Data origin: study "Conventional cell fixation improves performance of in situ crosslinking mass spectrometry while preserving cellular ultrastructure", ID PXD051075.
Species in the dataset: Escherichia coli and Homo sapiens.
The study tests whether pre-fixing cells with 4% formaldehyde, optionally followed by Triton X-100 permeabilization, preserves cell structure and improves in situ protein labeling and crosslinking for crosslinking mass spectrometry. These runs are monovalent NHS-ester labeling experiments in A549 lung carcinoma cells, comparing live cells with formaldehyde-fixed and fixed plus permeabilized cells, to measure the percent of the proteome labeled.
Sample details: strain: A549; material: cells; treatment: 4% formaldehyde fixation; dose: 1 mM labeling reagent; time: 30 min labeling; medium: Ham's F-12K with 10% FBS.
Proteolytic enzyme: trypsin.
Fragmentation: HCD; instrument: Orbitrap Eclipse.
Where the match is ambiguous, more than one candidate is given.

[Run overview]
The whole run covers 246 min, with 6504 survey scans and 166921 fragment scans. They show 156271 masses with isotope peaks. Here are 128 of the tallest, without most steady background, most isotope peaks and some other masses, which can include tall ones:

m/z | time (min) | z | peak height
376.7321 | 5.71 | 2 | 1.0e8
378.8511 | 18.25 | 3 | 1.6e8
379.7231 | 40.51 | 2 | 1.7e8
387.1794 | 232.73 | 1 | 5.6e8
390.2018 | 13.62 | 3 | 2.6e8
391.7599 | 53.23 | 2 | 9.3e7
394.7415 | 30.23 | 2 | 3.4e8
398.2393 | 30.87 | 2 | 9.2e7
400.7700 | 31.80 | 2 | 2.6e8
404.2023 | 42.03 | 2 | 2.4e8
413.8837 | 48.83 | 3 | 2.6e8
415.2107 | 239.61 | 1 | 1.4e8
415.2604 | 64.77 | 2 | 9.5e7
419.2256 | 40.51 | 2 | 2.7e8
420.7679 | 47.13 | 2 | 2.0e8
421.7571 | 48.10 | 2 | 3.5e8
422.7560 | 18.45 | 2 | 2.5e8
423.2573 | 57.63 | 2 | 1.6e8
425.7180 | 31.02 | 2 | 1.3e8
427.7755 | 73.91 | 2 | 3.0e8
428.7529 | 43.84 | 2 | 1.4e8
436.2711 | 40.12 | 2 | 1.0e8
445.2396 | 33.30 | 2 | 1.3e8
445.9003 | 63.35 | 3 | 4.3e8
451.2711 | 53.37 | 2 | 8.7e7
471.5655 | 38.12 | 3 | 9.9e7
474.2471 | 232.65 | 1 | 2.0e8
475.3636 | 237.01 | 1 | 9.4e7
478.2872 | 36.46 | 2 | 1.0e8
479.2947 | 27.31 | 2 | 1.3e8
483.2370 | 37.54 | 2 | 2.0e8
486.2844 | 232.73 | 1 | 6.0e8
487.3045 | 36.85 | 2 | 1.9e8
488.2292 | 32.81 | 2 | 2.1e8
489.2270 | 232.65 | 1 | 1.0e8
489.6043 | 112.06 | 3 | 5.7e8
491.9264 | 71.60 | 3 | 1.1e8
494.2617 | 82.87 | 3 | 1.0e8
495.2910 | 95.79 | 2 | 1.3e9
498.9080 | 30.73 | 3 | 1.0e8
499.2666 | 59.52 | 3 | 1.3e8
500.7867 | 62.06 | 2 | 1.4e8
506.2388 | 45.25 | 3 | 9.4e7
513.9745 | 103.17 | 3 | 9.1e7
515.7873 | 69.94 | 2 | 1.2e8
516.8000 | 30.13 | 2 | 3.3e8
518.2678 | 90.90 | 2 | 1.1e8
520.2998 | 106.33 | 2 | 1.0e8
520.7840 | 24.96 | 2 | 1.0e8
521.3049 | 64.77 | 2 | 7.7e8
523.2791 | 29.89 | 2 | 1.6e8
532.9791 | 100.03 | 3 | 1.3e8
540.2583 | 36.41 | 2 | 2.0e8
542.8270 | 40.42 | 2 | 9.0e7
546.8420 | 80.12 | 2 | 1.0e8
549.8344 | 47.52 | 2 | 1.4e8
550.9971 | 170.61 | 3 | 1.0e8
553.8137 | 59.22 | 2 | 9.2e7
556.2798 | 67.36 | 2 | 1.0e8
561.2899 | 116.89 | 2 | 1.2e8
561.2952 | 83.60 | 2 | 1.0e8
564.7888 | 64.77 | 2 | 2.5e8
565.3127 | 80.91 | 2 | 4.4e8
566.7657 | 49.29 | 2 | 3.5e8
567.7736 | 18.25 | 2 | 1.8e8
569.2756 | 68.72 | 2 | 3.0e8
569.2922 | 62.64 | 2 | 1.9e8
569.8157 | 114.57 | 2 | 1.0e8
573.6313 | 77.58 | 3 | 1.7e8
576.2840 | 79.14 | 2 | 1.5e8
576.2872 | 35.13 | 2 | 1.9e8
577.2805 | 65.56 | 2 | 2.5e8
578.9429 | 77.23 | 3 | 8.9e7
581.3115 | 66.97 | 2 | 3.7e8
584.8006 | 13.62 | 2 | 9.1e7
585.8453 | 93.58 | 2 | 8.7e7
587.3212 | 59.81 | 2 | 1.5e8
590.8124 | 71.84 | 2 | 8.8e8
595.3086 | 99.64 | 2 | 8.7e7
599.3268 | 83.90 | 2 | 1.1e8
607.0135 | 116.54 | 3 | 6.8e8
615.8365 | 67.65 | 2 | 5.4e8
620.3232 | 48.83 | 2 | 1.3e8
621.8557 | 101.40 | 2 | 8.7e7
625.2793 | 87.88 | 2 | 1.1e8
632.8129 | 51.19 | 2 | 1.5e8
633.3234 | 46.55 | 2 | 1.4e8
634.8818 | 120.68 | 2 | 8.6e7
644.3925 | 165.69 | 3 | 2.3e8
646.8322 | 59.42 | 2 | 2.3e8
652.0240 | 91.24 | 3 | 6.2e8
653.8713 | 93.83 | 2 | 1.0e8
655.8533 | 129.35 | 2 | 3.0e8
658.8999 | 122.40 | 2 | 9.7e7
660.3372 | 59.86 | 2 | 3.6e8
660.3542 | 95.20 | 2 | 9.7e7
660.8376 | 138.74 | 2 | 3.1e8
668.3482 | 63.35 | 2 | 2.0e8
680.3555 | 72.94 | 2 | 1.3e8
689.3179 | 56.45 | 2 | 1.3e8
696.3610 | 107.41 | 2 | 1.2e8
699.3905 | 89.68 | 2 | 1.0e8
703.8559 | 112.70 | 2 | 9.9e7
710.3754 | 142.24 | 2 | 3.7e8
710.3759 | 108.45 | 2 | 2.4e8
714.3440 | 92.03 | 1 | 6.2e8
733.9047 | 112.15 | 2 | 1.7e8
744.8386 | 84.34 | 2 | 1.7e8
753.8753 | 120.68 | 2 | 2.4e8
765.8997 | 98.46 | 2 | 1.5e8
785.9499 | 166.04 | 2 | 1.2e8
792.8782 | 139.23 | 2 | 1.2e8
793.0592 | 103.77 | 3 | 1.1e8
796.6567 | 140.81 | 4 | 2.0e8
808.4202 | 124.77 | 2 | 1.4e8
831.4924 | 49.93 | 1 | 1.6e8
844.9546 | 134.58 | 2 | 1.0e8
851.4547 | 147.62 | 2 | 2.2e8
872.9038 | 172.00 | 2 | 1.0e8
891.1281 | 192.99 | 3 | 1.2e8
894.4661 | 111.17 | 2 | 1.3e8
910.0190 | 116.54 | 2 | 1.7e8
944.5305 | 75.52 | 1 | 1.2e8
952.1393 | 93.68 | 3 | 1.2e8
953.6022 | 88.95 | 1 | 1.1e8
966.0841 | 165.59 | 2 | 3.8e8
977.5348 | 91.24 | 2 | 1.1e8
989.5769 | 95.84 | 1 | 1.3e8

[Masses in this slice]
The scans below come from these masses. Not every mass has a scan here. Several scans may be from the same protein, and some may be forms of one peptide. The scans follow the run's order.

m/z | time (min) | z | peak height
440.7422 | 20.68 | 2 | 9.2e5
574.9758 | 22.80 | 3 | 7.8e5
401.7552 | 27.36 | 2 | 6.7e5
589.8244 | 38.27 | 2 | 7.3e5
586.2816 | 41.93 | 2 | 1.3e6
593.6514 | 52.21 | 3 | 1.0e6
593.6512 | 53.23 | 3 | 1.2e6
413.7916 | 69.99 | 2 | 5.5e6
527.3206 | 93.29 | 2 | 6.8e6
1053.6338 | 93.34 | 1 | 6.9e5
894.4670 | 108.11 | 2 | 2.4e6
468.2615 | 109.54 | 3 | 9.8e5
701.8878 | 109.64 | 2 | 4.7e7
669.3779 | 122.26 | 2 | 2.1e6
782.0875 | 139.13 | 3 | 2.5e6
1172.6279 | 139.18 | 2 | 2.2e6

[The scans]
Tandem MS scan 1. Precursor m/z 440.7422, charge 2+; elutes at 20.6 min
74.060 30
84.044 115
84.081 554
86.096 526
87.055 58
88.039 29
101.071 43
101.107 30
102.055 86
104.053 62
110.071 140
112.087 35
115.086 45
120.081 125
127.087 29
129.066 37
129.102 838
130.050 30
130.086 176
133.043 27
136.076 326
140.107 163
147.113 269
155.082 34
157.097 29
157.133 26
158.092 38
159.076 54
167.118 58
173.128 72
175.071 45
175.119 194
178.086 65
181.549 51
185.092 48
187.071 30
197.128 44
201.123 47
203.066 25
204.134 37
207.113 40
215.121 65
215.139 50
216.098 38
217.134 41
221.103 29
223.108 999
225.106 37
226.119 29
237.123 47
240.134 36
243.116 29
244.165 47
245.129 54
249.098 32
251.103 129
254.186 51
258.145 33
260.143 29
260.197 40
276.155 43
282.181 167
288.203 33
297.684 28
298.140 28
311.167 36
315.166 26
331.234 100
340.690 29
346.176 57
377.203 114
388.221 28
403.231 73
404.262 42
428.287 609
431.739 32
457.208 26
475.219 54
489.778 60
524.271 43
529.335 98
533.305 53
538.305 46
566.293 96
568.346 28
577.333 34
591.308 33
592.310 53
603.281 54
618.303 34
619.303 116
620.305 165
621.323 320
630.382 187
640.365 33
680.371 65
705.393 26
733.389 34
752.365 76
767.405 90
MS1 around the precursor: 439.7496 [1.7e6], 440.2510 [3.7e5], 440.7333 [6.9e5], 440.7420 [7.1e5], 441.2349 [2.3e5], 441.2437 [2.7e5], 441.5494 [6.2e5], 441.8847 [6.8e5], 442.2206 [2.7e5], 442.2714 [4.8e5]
Candidate: SYTTPK[Propionyl]K - fairly confident
Source protein: Ubiquitin-ribosomal protein eS31 fusion protein (RPS27A, P62979)
Matched peaks: y1 147.113; y2 331.234; y3 428.287; y4 529.335; y5 630.382; b2 251.103; y1-18 129.102; y1-17 130.086; y6-18(2+) 388.221; a2 223.108; precursor-18(2+) 431.739; imm(T) 74.060; imm(K-17) 84.081; imm(K) 101.107; imm(Y) 136.076

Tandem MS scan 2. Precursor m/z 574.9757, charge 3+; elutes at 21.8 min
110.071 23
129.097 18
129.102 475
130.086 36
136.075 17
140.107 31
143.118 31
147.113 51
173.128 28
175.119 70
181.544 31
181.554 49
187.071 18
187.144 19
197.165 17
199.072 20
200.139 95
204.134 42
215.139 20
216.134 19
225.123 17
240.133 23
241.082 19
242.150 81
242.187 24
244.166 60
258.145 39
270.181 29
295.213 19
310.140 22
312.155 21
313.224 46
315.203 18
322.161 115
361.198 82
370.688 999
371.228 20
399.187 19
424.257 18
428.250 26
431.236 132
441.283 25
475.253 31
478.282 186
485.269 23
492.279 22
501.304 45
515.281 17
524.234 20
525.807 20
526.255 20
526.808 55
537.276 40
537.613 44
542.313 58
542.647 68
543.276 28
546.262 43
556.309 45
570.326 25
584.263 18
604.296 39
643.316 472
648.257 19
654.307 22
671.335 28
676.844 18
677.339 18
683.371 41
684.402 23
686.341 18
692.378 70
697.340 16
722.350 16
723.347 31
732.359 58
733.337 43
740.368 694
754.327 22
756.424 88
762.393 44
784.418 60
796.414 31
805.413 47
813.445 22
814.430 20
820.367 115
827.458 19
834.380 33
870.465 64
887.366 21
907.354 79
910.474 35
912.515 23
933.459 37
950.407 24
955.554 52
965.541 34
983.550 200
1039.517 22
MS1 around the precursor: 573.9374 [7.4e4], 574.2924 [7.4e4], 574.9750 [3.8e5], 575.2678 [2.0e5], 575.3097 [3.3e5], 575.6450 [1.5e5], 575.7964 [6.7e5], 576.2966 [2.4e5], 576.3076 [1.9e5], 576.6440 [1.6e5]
Candidate: AKIQDKEGIPPDQQR - confident
Source protein: Ubiquitin-ribosomal protein eS31 fusion protein (RPS27A, P62979) (or a close relative)
Matched peaks: y1 175.119; y3 431.236; y4 546.262; y5 643.316; y5(2+) 322.161; y6 740.368; y6(2+) 370.688; y8 910.474; y9 1039.517; y13(2+) 762.393; b2 200.139; b3 313.224; b4 441.283; b5 556.309; b6 684.402; b7 813.445; b8 870.465; b9 983.550; b9(2+) 492.279; y6-17 723.347; y12-17(2+) 697.340; b3-18 295.213; b4-17 424.257; b7-17 796.414; b9-18 965.541; a9 955.554; int(EG) 187.071; int(KE-18) 240.133; int(IQ) 242.150; int(KI) 242.187; int(KE) 258.145; int(PPD) 310.140; int(KEGI) 428.250; int(KIQD) 485.269
Further peaks fit a co-eluting peptide: ESLSEEEAQK (2+, m/z 575.27): y1 147.113; y4 475.253; y5 604.296; y6 733.337; y7 820.367

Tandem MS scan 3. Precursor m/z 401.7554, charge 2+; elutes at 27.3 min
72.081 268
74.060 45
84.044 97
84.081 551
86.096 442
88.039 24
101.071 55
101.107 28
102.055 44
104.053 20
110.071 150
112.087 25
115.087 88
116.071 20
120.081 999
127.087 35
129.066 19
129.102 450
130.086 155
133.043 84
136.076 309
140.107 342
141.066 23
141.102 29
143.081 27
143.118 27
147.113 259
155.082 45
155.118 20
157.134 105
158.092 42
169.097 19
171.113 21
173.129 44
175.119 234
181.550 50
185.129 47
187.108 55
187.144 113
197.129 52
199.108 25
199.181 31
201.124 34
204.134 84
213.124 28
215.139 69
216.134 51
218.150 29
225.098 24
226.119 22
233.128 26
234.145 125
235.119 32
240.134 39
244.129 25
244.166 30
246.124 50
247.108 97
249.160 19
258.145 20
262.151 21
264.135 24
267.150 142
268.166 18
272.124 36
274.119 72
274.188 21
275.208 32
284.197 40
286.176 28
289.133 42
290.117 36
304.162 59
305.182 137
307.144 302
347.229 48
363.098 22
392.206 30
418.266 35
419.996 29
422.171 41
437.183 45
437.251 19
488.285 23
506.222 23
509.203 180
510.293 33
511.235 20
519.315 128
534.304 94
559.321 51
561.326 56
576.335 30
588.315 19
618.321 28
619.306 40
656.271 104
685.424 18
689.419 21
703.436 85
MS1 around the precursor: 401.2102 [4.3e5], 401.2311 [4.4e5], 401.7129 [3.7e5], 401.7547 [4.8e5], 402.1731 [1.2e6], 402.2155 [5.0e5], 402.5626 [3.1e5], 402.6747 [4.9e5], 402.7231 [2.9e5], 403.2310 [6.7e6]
Candidate: VK[Propionyl]TLTGK - fairly confident
Source protein: Ubiquitin-ribosomal protein eS31 fusion protein (RPS27A, P62979) (or a close relative)
Matched peaks: y1 147.113; y2 204.134; y3 305.182; y4 418.266; y5 519.315; y6 703.436; b2 284.197; y1-18 129.102; y1-17 130.086; y2-17 187.108; y4-17(2+) 201.124; y6-18 685.424; imm(V) 72.081; imm(T) 74.060; imm(K-17) 84.081; imm(L/I) 86.096; imm(K) 101.107

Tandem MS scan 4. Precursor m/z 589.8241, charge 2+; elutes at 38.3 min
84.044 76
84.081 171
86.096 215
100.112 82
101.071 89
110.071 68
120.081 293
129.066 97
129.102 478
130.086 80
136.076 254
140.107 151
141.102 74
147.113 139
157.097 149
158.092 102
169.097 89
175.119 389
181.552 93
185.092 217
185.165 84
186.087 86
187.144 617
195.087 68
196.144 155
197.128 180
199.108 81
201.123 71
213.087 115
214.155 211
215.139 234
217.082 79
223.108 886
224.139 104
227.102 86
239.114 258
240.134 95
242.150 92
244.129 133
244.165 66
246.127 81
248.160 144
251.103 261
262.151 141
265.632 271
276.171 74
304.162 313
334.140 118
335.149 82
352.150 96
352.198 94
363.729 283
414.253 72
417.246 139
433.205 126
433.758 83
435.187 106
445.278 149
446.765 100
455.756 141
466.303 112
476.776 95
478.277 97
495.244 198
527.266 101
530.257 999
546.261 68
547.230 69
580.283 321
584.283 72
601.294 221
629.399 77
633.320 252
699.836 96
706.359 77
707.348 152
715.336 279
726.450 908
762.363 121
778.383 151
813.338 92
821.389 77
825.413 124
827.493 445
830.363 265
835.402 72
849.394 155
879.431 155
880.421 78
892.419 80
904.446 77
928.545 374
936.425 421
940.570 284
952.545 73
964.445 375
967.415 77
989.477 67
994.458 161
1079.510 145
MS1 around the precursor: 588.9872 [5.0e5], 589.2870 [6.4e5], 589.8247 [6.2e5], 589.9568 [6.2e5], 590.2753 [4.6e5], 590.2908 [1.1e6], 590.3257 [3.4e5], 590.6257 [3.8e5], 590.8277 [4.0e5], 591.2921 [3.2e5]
Relative to scan 1, this peptide measures about 298.16 Da heavier. Recurring here: that scan's b2 and y1. Shifted by that mass: scan 1's y2 to 629.399 (y4 here), y3 to 726.450 (y5 here), y4 to 827.493 (y6 here), y5 to 928.545 (y7 here).
Candidate: SYTTPK[Propionyl]K[Propionyl]NK - fairly confident
Source protein: Ubiquitin-ribosomal protein eS31 fusion protein (RPS27A, P62979)
Matched peaks: y1 147.113; y3 445.278; y4 629.399; y5 726.450; y5(2+) 363.729; y6 827.493; y6(2+) 414.253; y7 928.545; b2 251.103; b3 352.150; y1-18 129.102; y1-17 130.086; y2-17 244.129; b3-18 334.140; b4-18 435.187; a2 223.108; int(PK[Propionyl]K[Propionyl]) 466.303; imm(K-17) 84.081; imm(Y) 136.076

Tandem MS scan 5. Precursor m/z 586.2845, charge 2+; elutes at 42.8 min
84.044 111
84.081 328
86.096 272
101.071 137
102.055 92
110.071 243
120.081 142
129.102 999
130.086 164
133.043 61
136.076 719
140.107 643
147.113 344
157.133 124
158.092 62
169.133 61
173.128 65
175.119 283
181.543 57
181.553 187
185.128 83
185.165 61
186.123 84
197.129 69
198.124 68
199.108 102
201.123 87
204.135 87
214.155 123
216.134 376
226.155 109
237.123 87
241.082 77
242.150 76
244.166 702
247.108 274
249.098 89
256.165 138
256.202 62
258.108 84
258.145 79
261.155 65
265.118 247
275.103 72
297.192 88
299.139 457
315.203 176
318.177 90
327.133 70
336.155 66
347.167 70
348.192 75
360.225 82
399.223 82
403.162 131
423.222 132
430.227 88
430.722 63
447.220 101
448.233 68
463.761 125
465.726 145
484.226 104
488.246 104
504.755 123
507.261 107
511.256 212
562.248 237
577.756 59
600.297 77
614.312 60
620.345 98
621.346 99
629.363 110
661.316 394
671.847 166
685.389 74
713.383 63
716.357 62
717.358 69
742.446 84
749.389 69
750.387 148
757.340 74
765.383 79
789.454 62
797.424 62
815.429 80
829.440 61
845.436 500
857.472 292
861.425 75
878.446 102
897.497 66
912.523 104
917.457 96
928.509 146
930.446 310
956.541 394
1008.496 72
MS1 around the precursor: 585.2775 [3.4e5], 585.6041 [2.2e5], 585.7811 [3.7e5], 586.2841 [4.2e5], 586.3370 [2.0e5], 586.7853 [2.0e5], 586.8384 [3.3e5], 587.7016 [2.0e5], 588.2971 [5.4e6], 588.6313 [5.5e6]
Candidate: YYK[Propionyl]VDENGK - fairly confident
Source protein: Ubiquitin-ribosomal protein eS31 fusion protein (RPS27A, P62979)
Matched peaks: y1 147.113; y2 204.135; y3 318.177; y4 447.220; y5 562.248; y6 661.316; y7 845.436; y7(2+) 423.222; y8 1008.496; y8(2+) 504.755; b2 327.133; b3 511.256; y1-18 129.102; y1-17 130.086; y2-18 186.123; a2 299.139; int(K[Propionyl]VD) 399.223; imm(E-18) 84.044; imm(K-17) 84.081; imm(E) 102.055; imm(Y) 136.076

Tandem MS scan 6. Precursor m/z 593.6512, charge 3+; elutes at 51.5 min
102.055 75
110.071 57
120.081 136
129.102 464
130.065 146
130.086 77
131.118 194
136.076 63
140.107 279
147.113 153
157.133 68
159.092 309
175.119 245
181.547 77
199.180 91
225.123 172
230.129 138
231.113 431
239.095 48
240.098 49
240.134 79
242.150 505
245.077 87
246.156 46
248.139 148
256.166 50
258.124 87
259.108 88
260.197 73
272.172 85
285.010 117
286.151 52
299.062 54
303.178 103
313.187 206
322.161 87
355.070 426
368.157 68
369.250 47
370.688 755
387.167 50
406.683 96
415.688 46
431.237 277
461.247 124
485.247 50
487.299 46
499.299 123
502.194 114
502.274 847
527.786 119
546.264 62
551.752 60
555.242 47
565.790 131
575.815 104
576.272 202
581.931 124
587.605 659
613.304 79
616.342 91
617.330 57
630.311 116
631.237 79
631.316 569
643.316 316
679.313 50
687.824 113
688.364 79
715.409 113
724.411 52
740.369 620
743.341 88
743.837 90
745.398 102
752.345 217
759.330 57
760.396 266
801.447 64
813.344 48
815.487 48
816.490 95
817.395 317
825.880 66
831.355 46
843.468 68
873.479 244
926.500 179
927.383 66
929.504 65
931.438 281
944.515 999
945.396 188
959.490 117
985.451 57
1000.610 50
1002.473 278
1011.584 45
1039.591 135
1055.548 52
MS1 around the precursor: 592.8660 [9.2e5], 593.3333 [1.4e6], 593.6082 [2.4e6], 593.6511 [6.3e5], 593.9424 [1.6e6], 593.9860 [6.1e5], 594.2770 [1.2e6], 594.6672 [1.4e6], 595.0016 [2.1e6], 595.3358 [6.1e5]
Against scan 2, the neutral mass is about 56.03 Da heavier. The peaks in common include scan 2's y1, y3, y4, y5, y5(2+), y6 and y6(2+). Moved by the same mass: that scan's b2 to 256.166, b3 to 369.250, b8 to 926.500.
Candidate: AK[Propionyl]IQDKEGIPPDQQR - fairly confident
Source protein: Ubiquitin-ribosomal protein eS31 fusion protein (RPS27A, P62979) (or a close relative)
Matched peaks: y1 175.119; y2 303.178; y3 431.237; y4 546.264; y5 643.316; y5(2+) 322.161; y6 740.369; y6(2+) 370.688; b2 256.166; b3 369.250; b8 926.500; y2-17 286.151; imm(E) 102.055

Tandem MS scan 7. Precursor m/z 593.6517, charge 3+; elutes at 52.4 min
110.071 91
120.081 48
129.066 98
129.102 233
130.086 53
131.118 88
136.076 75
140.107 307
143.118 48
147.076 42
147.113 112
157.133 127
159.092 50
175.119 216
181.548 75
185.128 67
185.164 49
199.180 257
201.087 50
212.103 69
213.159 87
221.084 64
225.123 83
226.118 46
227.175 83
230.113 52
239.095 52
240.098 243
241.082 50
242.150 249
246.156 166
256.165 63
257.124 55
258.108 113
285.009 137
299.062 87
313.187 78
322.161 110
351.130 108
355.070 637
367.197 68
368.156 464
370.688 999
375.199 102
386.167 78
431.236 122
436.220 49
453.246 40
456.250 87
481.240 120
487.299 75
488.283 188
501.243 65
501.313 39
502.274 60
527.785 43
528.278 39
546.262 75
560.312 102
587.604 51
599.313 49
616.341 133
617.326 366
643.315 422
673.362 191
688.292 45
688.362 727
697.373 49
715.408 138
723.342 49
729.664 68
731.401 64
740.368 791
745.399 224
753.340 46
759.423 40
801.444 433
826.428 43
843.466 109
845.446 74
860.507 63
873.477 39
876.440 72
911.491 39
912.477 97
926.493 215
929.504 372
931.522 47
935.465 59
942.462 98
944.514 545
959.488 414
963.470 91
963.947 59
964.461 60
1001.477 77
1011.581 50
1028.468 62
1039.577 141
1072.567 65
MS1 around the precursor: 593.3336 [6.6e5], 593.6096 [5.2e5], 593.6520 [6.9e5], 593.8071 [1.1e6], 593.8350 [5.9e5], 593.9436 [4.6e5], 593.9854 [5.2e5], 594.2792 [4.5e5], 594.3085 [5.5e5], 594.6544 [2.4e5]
Same precursor as scan 6. The peaks in common include scan 6's b8, y1, y3, y4, y5, y5(2+), y6 and y6(2+).
Candidate: AK[Propionyl]IQDKEGIPPDQQR - fairly confident; or AKIQDK[Propionyl]EGIPPDQQR - doubtful
Source protein: Ubiquitin-ribosomal protein eS31 fusion protein (RPS27A, P62979) (or a close relative)
Matched peaks (first sequence): y1 175.119; y3 431.236; y4 546.262; y5 643.315; y5(2+) 322.161; y6 740.368; y6(2+) 370.688; b2 256.165; b3(2+) 185.128; b8 926.493; b9 1039.577; y6-17 723.342; y14-18(2+) 845.446; a9 1011.581

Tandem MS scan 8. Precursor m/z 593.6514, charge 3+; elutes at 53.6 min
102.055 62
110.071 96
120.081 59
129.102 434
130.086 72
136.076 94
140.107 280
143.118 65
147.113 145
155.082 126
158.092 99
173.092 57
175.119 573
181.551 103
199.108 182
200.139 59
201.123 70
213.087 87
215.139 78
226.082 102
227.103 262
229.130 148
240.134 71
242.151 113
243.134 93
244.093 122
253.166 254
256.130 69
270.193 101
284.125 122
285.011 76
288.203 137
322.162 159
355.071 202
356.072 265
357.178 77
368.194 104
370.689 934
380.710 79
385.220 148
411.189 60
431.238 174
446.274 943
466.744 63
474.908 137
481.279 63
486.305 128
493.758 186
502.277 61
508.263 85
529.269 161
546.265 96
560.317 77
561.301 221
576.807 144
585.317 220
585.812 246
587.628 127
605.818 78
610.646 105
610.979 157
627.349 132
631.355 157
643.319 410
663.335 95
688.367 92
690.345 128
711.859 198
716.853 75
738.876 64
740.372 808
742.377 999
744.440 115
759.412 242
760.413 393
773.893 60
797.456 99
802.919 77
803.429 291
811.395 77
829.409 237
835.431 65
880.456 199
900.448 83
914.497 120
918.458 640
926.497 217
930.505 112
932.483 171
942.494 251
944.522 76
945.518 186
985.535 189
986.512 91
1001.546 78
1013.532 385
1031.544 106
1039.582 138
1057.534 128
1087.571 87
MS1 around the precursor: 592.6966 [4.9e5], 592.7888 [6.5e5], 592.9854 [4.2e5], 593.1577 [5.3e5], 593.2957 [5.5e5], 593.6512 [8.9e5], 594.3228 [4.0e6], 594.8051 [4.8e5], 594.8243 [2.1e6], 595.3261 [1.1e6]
The same precursor as scan 6, but 2 min later. A modification may sit on another residue here, which would move the fragments between the two sites. Shared peaks include scan 6's b8, y1, y3, y4, y5, y5(2+), y6 and y6(2+).
Candidate: AKIQDK[Propionyl]EGIPPDQQR - fairly confident
Source protein: Ubiquitin-ribosomal protein eS31 fusion protein (RPS27A, P62979) (or a close relative)
Matched peaks: y1 175.119; y3 431.238; y4 546.265; y5 643.319; y5(2+) 322.162; y6 740.372; y6(2+) 370.689; b2 200.139; b8 926.497; b9 1039.582; b14(2+) 802.919; y1-17 158.092; int(IQD) 357.178; imm(E) 102.055

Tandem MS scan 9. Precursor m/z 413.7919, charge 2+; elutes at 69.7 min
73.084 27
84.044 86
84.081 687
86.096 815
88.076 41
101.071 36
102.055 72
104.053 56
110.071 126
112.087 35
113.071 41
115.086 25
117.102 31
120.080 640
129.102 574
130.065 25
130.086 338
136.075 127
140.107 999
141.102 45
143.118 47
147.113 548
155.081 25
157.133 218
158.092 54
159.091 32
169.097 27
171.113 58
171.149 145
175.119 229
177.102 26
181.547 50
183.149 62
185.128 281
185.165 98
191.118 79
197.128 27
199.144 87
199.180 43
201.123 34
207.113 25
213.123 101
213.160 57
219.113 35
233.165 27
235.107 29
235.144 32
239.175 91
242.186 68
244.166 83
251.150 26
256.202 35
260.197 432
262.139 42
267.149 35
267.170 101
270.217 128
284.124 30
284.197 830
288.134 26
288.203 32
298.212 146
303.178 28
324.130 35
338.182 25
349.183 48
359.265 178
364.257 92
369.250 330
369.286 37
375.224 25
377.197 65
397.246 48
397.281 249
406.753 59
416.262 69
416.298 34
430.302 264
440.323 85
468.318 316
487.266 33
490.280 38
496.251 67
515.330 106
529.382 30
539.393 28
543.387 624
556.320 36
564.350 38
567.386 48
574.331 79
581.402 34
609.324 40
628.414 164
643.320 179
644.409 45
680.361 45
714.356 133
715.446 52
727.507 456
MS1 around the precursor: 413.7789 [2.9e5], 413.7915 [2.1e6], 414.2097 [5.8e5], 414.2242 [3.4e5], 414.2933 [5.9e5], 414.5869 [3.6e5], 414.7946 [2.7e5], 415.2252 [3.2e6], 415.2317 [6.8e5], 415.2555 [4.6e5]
Candidate: VK[Propionyl]LAVLK - fairly confident
Source protein: Ubiquitin-ribosomal protein eS31 fusion protein (RPS27A, P62979)
Matched peaks: y1 147.113; y2 260.197; y3 359.265; y4 430.302; y5 543.387; y6 727.507; y6(2+) 364.257; b2 284.197; b3 397.281; b4 468.318; b5 567.386; y1-18 129.102; y1-17 130.086; y2-18 242.186; b2-17 267.170; a2 256.202; a3 369.286; a4 440.323; a5 539.393; int(K[Propionyl]LA) 369.250; imm(K-17) 84.081; imm(L/I) 86.096

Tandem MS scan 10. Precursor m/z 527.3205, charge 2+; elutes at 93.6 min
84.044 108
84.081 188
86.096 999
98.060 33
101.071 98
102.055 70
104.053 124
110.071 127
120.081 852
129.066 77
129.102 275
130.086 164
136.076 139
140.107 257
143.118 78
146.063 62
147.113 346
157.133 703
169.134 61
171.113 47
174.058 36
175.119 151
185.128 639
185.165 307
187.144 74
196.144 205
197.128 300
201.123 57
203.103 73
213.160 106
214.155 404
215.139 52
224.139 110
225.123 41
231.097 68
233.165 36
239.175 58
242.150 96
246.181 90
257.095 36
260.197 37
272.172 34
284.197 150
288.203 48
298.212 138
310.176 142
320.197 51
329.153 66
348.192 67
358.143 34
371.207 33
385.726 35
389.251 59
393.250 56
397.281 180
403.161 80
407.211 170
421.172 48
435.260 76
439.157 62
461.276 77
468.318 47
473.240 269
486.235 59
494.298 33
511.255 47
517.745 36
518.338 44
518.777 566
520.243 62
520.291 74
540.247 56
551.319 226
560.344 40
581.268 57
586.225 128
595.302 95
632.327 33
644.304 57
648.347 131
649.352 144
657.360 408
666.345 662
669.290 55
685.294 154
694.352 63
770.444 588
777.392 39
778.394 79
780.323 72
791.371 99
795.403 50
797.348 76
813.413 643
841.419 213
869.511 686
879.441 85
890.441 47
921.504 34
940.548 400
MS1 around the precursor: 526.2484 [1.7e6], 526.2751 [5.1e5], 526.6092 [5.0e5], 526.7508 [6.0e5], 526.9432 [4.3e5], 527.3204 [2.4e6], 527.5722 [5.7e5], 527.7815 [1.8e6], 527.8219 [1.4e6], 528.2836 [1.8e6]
Candidate: LAVLK[Propionyl]YYK - fairly confident
Source protein: Ubiquitin-ribosomal protein eS31 fusion protein (RPS27A, P62979)
Matched peaks: y1 147.113; y2 310.176; y3 473.240; y4 657.360; y5 770.444; y5(2+) 385.726; y6 869.511; y6(2+) 435.260; y7 940.548; b2 185.128; b3 284.197; b4 397.281; y1-18 129.102; y1-17 130.086; a2 157.133; int(LK[Propionyl]Y) 461.276; int(AVLK[Propionyl]) 468.318; int(K[Propionyl]YY) 511.255; int(VLK[Propionyl]Y) 560.344; imm(K-17) 84.081; imm(L/I) 86.096; imm(Y) 136.076

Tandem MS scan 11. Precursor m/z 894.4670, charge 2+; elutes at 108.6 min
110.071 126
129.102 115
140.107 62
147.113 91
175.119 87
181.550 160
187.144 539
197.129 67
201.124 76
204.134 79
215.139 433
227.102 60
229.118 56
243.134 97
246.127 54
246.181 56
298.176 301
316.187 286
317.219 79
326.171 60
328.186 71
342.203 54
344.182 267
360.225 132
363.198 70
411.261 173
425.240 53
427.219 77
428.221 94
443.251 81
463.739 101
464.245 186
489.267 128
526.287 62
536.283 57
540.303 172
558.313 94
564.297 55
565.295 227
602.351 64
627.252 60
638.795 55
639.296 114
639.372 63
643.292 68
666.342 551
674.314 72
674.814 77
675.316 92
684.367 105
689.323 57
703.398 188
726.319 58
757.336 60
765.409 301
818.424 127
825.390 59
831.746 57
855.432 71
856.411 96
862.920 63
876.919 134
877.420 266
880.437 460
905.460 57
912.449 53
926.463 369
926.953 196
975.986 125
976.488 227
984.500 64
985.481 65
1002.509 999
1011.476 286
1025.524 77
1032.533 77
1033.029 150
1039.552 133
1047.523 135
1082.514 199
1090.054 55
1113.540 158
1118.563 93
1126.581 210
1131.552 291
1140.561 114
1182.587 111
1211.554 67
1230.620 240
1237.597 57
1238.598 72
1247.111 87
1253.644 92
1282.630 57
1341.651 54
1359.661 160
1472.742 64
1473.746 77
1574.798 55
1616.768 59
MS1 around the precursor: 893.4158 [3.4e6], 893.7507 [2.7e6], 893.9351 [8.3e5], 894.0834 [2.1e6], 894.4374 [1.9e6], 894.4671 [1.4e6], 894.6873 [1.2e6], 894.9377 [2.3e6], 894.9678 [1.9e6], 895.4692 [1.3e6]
Candidate: TITLEVEPSDTIENVK - confident
Source protein: Ubiquitin-ribosomal protein eS31 fusion protein (RPS27A, P62979) (or a close relative)
Matched peaks: y1 147.113; y2 246.181; y3 360.225; y4 489.267; y5 602.351; y6 703.398; y7 818.424; y8 905.460; y9 1002.509; y10 1131.552; y11 1230.620; y12 1359.661; y13 1472.742; b2 215.139; b3 316.187; b5 558.313; y1-18 129.102; y9-18 984.500; y9-17 985.481; y10-18 1113.540; y12-18 1341.651; b2-18 197.129; b3-18 298.176; b4-18 411.261; b5-18 540.303; b6-18 639.372; a2 187.144; int(VEP) 326.171; int(LEV) 342.203; int(TLE) 344.182; int(TLEV) 443.251; int(PSDTIE) 643.292; y13 13C 1473.746
Further peaks fit a co-eluting peptide: TERPVNSAALSPNYDHVVLGGGQEAMDVTTTSTR (4+, m/z 894.19): y1 175.119; y3 363.198; y4 464.245; y5 565.295; y6 666.342; y7 765.409; b8 855.432; y8 880.437; b9 926.463; y9 1011.476; b10 1039.552; y10 1082.514; b11 1126.581; y11 1211.554

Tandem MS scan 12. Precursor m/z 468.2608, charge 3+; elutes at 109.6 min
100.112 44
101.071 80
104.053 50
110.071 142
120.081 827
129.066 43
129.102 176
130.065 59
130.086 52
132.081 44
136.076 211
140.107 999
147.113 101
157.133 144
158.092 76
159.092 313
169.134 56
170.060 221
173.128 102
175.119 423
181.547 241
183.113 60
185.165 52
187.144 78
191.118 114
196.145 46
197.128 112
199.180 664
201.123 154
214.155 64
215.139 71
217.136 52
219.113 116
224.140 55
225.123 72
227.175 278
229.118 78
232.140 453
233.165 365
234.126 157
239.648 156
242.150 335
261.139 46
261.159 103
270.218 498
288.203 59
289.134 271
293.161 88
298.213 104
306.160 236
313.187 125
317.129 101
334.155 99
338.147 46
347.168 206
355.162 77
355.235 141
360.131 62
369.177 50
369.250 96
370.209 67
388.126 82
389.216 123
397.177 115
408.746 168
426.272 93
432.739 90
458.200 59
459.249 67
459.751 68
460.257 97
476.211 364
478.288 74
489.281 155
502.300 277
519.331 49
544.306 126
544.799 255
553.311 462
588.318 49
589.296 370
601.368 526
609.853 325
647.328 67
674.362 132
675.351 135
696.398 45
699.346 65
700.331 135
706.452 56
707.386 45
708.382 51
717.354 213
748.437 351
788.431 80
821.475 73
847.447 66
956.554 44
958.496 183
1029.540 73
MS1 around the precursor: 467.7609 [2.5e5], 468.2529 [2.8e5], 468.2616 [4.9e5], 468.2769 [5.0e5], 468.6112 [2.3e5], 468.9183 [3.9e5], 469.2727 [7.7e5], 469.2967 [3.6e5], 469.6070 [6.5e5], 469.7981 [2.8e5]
Candidate: LIFAGK[Propionyl]QLEDGR - fairly confident
Source protein: Ubiquitin-ribosomal protein eS31 fusion protein (RPS27A, P62979) (or a close relative)
Matched peaks: y1 175.119; y2 232.140; y3 347.168; y4 476.211; y5 589.296; y6 717.354; y8 958.496; y9 1029.540; b2 227.175; b5 502.300; y1-17 158.092; y4-18 458.200; y6-18 699.346; y6-17 700.331; a2 199.180; int(AGK[Propionyl]) 313.187; int(GK[Propionyl]Q) 370.209; int(IFAG) 389.216; int(K[Propionyl]QL) 426.272; int(FAGK[Propionyl]) 460.257; imm(Q) 101.071; imm(F) 120.081

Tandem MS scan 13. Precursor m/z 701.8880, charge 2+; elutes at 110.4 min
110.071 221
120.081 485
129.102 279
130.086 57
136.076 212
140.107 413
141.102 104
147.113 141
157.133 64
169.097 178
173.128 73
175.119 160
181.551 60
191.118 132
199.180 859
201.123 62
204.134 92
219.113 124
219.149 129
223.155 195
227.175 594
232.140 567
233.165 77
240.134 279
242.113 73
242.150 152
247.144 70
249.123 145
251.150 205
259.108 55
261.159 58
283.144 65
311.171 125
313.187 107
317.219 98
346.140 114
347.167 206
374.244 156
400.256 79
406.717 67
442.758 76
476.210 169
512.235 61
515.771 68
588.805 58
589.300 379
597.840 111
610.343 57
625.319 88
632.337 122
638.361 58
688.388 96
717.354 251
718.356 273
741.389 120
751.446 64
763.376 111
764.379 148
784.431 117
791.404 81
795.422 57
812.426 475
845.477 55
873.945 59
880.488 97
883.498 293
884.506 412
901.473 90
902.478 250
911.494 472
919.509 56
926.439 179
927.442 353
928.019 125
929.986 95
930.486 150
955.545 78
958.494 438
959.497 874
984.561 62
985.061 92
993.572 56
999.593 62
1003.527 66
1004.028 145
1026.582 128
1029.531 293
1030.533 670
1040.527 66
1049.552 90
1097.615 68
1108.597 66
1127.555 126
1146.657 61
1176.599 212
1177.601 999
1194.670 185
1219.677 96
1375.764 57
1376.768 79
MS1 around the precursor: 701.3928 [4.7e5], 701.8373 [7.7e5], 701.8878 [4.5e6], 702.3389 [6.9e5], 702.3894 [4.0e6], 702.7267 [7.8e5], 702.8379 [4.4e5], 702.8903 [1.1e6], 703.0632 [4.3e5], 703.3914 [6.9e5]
The same neutral mass as scan 12, in a different charge state. Shared peaks include that scan's y1, y2, y3, y4, y5, y6, y8 and y9.
Candidate: LIFAGK[Propionyl]QLEDGR - fairly confident
Source protein: Ubiquitin-ribosomal protein eS31 fusion protein (RPS27A, P62979) (or a close relative)
Matched peaks: y1 175.119; y2 232.140; y3 347.167; y4 476.210; y5 589.300; y6 717.354; y7 901.473; y8 958.494; y9 1029.531; y10 1176.599; y10(2+) 588.805; b2 227.175; b3 374.244; a2 199.180; int(AGK[Propionyl]) 313.187; imm(F) 120.081

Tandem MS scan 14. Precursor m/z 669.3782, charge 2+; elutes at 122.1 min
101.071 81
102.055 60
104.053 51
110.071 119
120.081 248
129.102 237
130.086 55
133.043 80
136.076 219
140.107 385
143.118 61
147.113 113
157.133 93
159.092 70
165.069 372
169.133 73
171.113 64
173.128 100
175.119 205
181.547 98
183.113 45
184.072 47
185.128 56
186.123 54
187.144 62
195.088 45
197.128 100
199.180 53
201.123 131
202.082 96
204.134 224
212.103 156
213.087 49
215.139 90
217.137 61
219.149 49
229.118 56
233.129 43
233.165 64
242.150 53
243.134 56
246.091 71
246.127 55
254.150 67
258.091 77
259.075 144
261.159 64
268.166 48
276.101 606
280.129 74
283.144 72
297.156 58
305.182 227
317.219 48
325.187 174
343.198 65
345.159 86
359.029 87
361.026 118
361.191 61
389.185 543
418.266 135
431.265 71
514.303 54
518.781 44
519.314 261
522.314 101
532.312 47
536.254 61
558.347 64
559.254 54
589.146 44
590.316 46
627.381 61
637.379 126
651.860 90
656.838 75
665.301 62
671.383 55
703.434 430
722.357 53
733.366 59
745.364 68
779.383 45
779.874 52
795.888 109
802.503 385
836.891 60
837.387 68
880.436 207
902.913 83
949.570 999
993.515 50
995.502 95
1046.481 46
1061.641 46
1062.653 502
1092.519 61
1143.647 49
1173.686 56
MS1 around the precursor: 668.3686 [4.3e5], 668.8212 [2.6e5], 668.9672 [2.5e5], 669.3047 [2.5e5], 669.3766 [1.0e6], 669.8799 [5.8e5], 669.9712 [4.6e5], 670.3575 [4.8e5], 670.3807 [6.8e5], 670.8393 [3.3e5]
Relative to scan 3, this peptide measures about 535.25 Da heavier. Shared peaks include scan 3's y1, y2, y3, y4, y5 and y6.
Candidate: M[Oxidation]QIFVK[Propionyl]TLTGK - fairly confident
Source protein: Ubiquitin-ribosomal protein eS31 fusion protein (RPS27A, P62979) (or a close relative)
Matched peaks: y1 147.113; y2 204.134; y3 305.182; y4 418.266; y5 519.314; y6 703.434; y7 802.503; y8 949.570; y9 1062.653; b2 276.101; b3 389.185; b4 536.254; y1-18 129.102; y1-17 130.086; y2-18 186.123; y10-17 1173.686; b2-64 212.103; b2-18 258.091; b2-17 259.075; b3-64 325.187; a3 361.191; precursor-64(2+) 637.379; int(TL-28) 187.144; int(TL-18) 197.128; int(TL) 215.139; int(IF-28) 233.165; int(QI) 242.150; int(IF) 261.159; int(FVK[Propionyl]) 431.265; int(FVK[Propionyl]T) 532.312; imm(Q) 101.071; imm(M) 104.053; imm(F) 120.081

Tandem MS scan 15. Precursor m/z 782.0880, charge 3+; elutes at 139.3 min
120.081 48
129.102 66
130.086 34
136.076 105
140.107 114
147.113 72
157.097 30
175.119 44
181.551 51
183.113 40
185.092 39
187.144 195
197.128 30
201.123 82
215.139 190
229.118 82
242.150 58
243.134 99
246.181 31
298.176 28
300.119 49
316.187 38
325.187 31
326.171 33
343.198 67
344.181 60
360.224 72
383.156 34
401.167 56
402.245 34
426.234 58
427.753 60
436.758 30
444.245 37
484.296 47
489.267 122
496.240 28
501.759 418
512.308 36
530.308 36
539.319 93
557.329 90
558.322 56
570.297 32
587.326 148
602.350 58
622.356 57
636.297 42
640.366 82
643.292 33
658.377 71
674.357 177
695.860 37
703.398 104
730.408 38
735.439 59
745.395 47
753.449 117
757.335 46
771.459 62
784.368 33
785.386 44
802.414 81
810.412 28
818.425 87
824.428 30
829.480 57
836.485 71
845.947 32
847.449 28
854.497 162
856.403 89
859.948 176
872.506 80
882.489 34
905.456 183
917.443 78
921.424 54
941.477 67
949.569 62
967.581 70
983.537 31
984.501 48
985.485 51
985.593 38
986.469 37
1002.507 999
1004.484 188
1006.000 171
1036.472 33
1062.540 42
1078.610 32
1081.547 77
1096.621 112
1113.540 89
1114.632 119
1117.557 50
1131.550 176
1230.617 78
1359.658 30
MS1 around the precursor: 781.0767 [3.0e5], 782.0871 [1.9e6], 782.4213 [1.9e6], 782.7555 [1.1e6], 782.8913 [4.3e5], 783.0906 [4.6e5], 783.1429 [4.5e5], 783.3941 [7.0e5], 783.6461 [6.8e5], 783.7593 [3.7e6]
Compared with scan 11, the neutral mass is about 556.32 Da heavier. Recurring here: scan 11's y5, y6, y7, y8, y9, y10, y11 and y12. Moved by the same mass: that scan's b5 to 1114.632 (b10 here).
Candidate: TLTGK[Propionyl]TITLEVEPSDTIENVK - fairly confident
Source protein: Ubiquitin-ribosomal protein eS31 fusion protein (RPS27A, P62979) (or a close relative)
Matched peaks: y1 147.113; y2 246.181; y3 360.224; y4 489.267; y5 602.350; y6 703.398; y7 818.425; y8 905.456; y9 1002.507; y9(2+) 501.759; y10 1131.550; y11 1230.617; y12 1359.658; b2 215.139; b3 316.187; b5 557.329; b6 658.377; b7 771.459; b8 872.506; b8(2+) 436.758; b9 985.593; b10 1114.632; y1-18 129.102; y1-17 130.086; y3-17 343.198; y9-18 984.501; y9-17 985.485; y10-18 1113.540; b2-18 197.128; b3-18 298.176; b5-18 539.319; b6-18 640.366; b7-18 753.449; b8-18 854.497; b8-18(2+) 427.753; b9-18 967.581; b9-18(2+) 484.296; b10-18 1096.621; a2 187.144; int(PS-28) 157.097; int(PS) 185.092; int(EV-28) 201.123; int(EV) 229.118; int(GK[Propionyl]) 242.150; int(LE) 243.134; int(PSD) 300.119; int(VEP) 326.171; int(TLE) 344.181; int(PSDT) 401.167; int(TGK[Propionyl]T) 444.245; int(PSDTIE) 643.292

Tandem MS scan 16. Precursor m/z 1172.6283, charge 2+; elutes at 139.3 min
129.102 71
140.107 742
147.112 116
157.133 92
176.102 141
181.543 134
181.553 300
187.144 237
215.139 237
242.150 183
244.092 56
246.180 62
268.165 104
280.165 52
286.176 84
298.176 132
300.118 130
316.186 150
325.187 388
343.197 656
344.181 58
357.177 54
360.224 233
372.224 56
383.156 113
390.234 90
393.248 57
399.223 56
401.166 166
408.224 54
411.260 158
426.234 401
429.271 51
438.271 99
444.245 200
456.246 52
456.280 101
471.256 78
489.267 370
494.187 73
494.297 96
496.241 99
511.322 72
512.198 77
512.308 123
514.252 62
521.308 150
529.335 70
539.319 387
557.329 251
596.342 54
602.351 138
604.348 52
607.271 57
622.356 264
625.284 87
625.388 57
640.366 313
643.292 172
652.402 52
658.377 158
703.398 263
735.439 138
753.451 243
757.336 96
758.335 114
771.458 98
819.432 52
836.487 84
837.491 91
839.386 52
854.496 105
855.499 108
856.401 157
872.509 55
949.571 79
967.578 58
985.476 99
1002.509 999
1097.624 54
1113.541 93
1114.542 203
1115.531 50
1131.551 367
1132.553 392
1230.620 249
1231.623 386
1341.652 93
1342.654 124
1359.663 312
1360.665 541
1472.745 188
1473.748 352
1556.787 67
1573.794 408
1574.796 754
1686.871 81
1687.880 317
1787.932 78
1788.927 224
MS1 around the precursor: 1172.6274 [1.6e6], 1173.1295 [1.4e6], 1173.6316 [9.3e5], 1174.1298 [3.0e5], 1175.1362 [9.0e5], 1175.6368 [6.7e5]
Same neutral mass as scan 15, at another charge and at about the same time. Recurring here: scan 15's y3, y4, y5, y6, y9, y10, y11 and y12.
Candidate: TLTGK[Propionyl]TITLEVEPSDTIENVK - fairly confident
Source protein: Ubiquitin-ribosomal protein eS31 fusion protein (RPS27A, P62979) (or a close relative)
Matched peaks: y1 147.112; y2 246.180; y3 360.224; y4 489.267; y5 602.351; y6 703.398; y9 1002.509; y10 1131.551; y11 1230.620; y12 1359.663; y13 1472.745; y14 1573.794; y15 1686.871; y16 1787.932; b2 215.139; b3 316.186; b5 557.329; b6 658.377; b7 771.458; b8 872.509; y1-18 129.102; y3-17 343.197; y4-18 471.256; y9-17 985.476; y10-18 1113.541; y12-18 1341.652; b3-18 298.176; b5-18 539.319; b6-18 640.366; b7-18 753.451; b8-18 854.496; b9-18 967.578; a2 187.144; a5 529.335; int(GK[Propionyl]) 242.150; int(EN) 244.092; int(K[Propionyl]T-18) 268.165; int(K[Propionyl]T) 286.176; int(PSD) 300.118; int(TLE) 344.181; int(IEN) 357.177; int(PSDT) 401.166; int(TITL) 429.271; int(TGK[Propionyl]T) 444.245; int(IENV) 456.246; int(LTGK[Propionyl]) 456.280; int(PSDTI) 514.252; int(PSDTIE) 643.292; b8-18 13C 855.499; y10 13C 1132.553; y12-18 13C 1342.654; y14 13C 1574.796

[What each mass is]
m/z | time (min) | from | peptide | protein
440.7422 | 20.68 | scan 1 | SYTTPK[Propionyl]K | RPS27A
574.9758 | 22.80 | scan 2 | AKIQDKEGIPPDQQR | RPS27A (or a close relative)
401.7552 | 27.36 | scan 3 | VK[Propionyl]TLTGK | RPS27A (or a close relative)
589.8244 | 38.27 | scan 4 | SYTTPK[Propionyl]K[Propionyl]NK | RPS27A
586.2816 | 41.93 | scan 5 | YYK[Propionyl]VDENGK | RPS27A
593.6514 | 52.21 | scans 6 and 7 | AK[Propionyl]IQDKEGIPPDQQR | RPS27A (or a close relative)
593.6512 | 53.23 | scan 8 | AKIQDK[Propionyl]EGIPPDQQR | RPS27A (or a close relative)
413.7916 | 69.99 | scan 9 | VK[Propionyl]LAVLK | RPS27A
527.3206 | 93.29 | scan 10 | LAVLK[Propionyl]YYK | RPS27A
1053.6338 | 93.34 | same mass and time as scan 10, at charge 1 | LAVLK[Propionyl]YYK | RPS27A
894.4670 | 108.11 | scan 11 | TITLEVEPSDTIENVK | RPS27A (or a close relative)
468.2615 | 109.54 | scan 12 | LIFAGK[Propionyl]QLEDGR | RPS27A (or a close relative)
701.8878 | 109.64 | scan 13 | LIFAGK[Propionyl]QLEDGR | RPS27A (or a close relative)
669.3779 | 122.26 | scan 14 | M[Oxidation]QIFVK[Propionyl]TLTGK | RPS27A (or a close relative)
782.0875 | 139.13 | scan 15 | TLTGK[Propionyl]TITLEVEPSDTIENVK | RPS27A (or a close relative)
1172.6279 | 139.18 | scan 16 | TLTGK[Propionyl]TITLEVEPSDTIENVK | RPS27A (or a close relative)

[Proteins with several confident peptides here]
- Scans 1, 2, 3, 4, 5, 6, 7, 8, 9, 10, 11, 12, 13, 14, 15 and 16: 11 peptides of Ubiquitin-ribosomal protein eS31 fusion protein (RPS27A, P62979). These scans cover residues 1-54, 84-92 and 98-113 of its 156 residues. 6 of the peptides could also come from a close relative.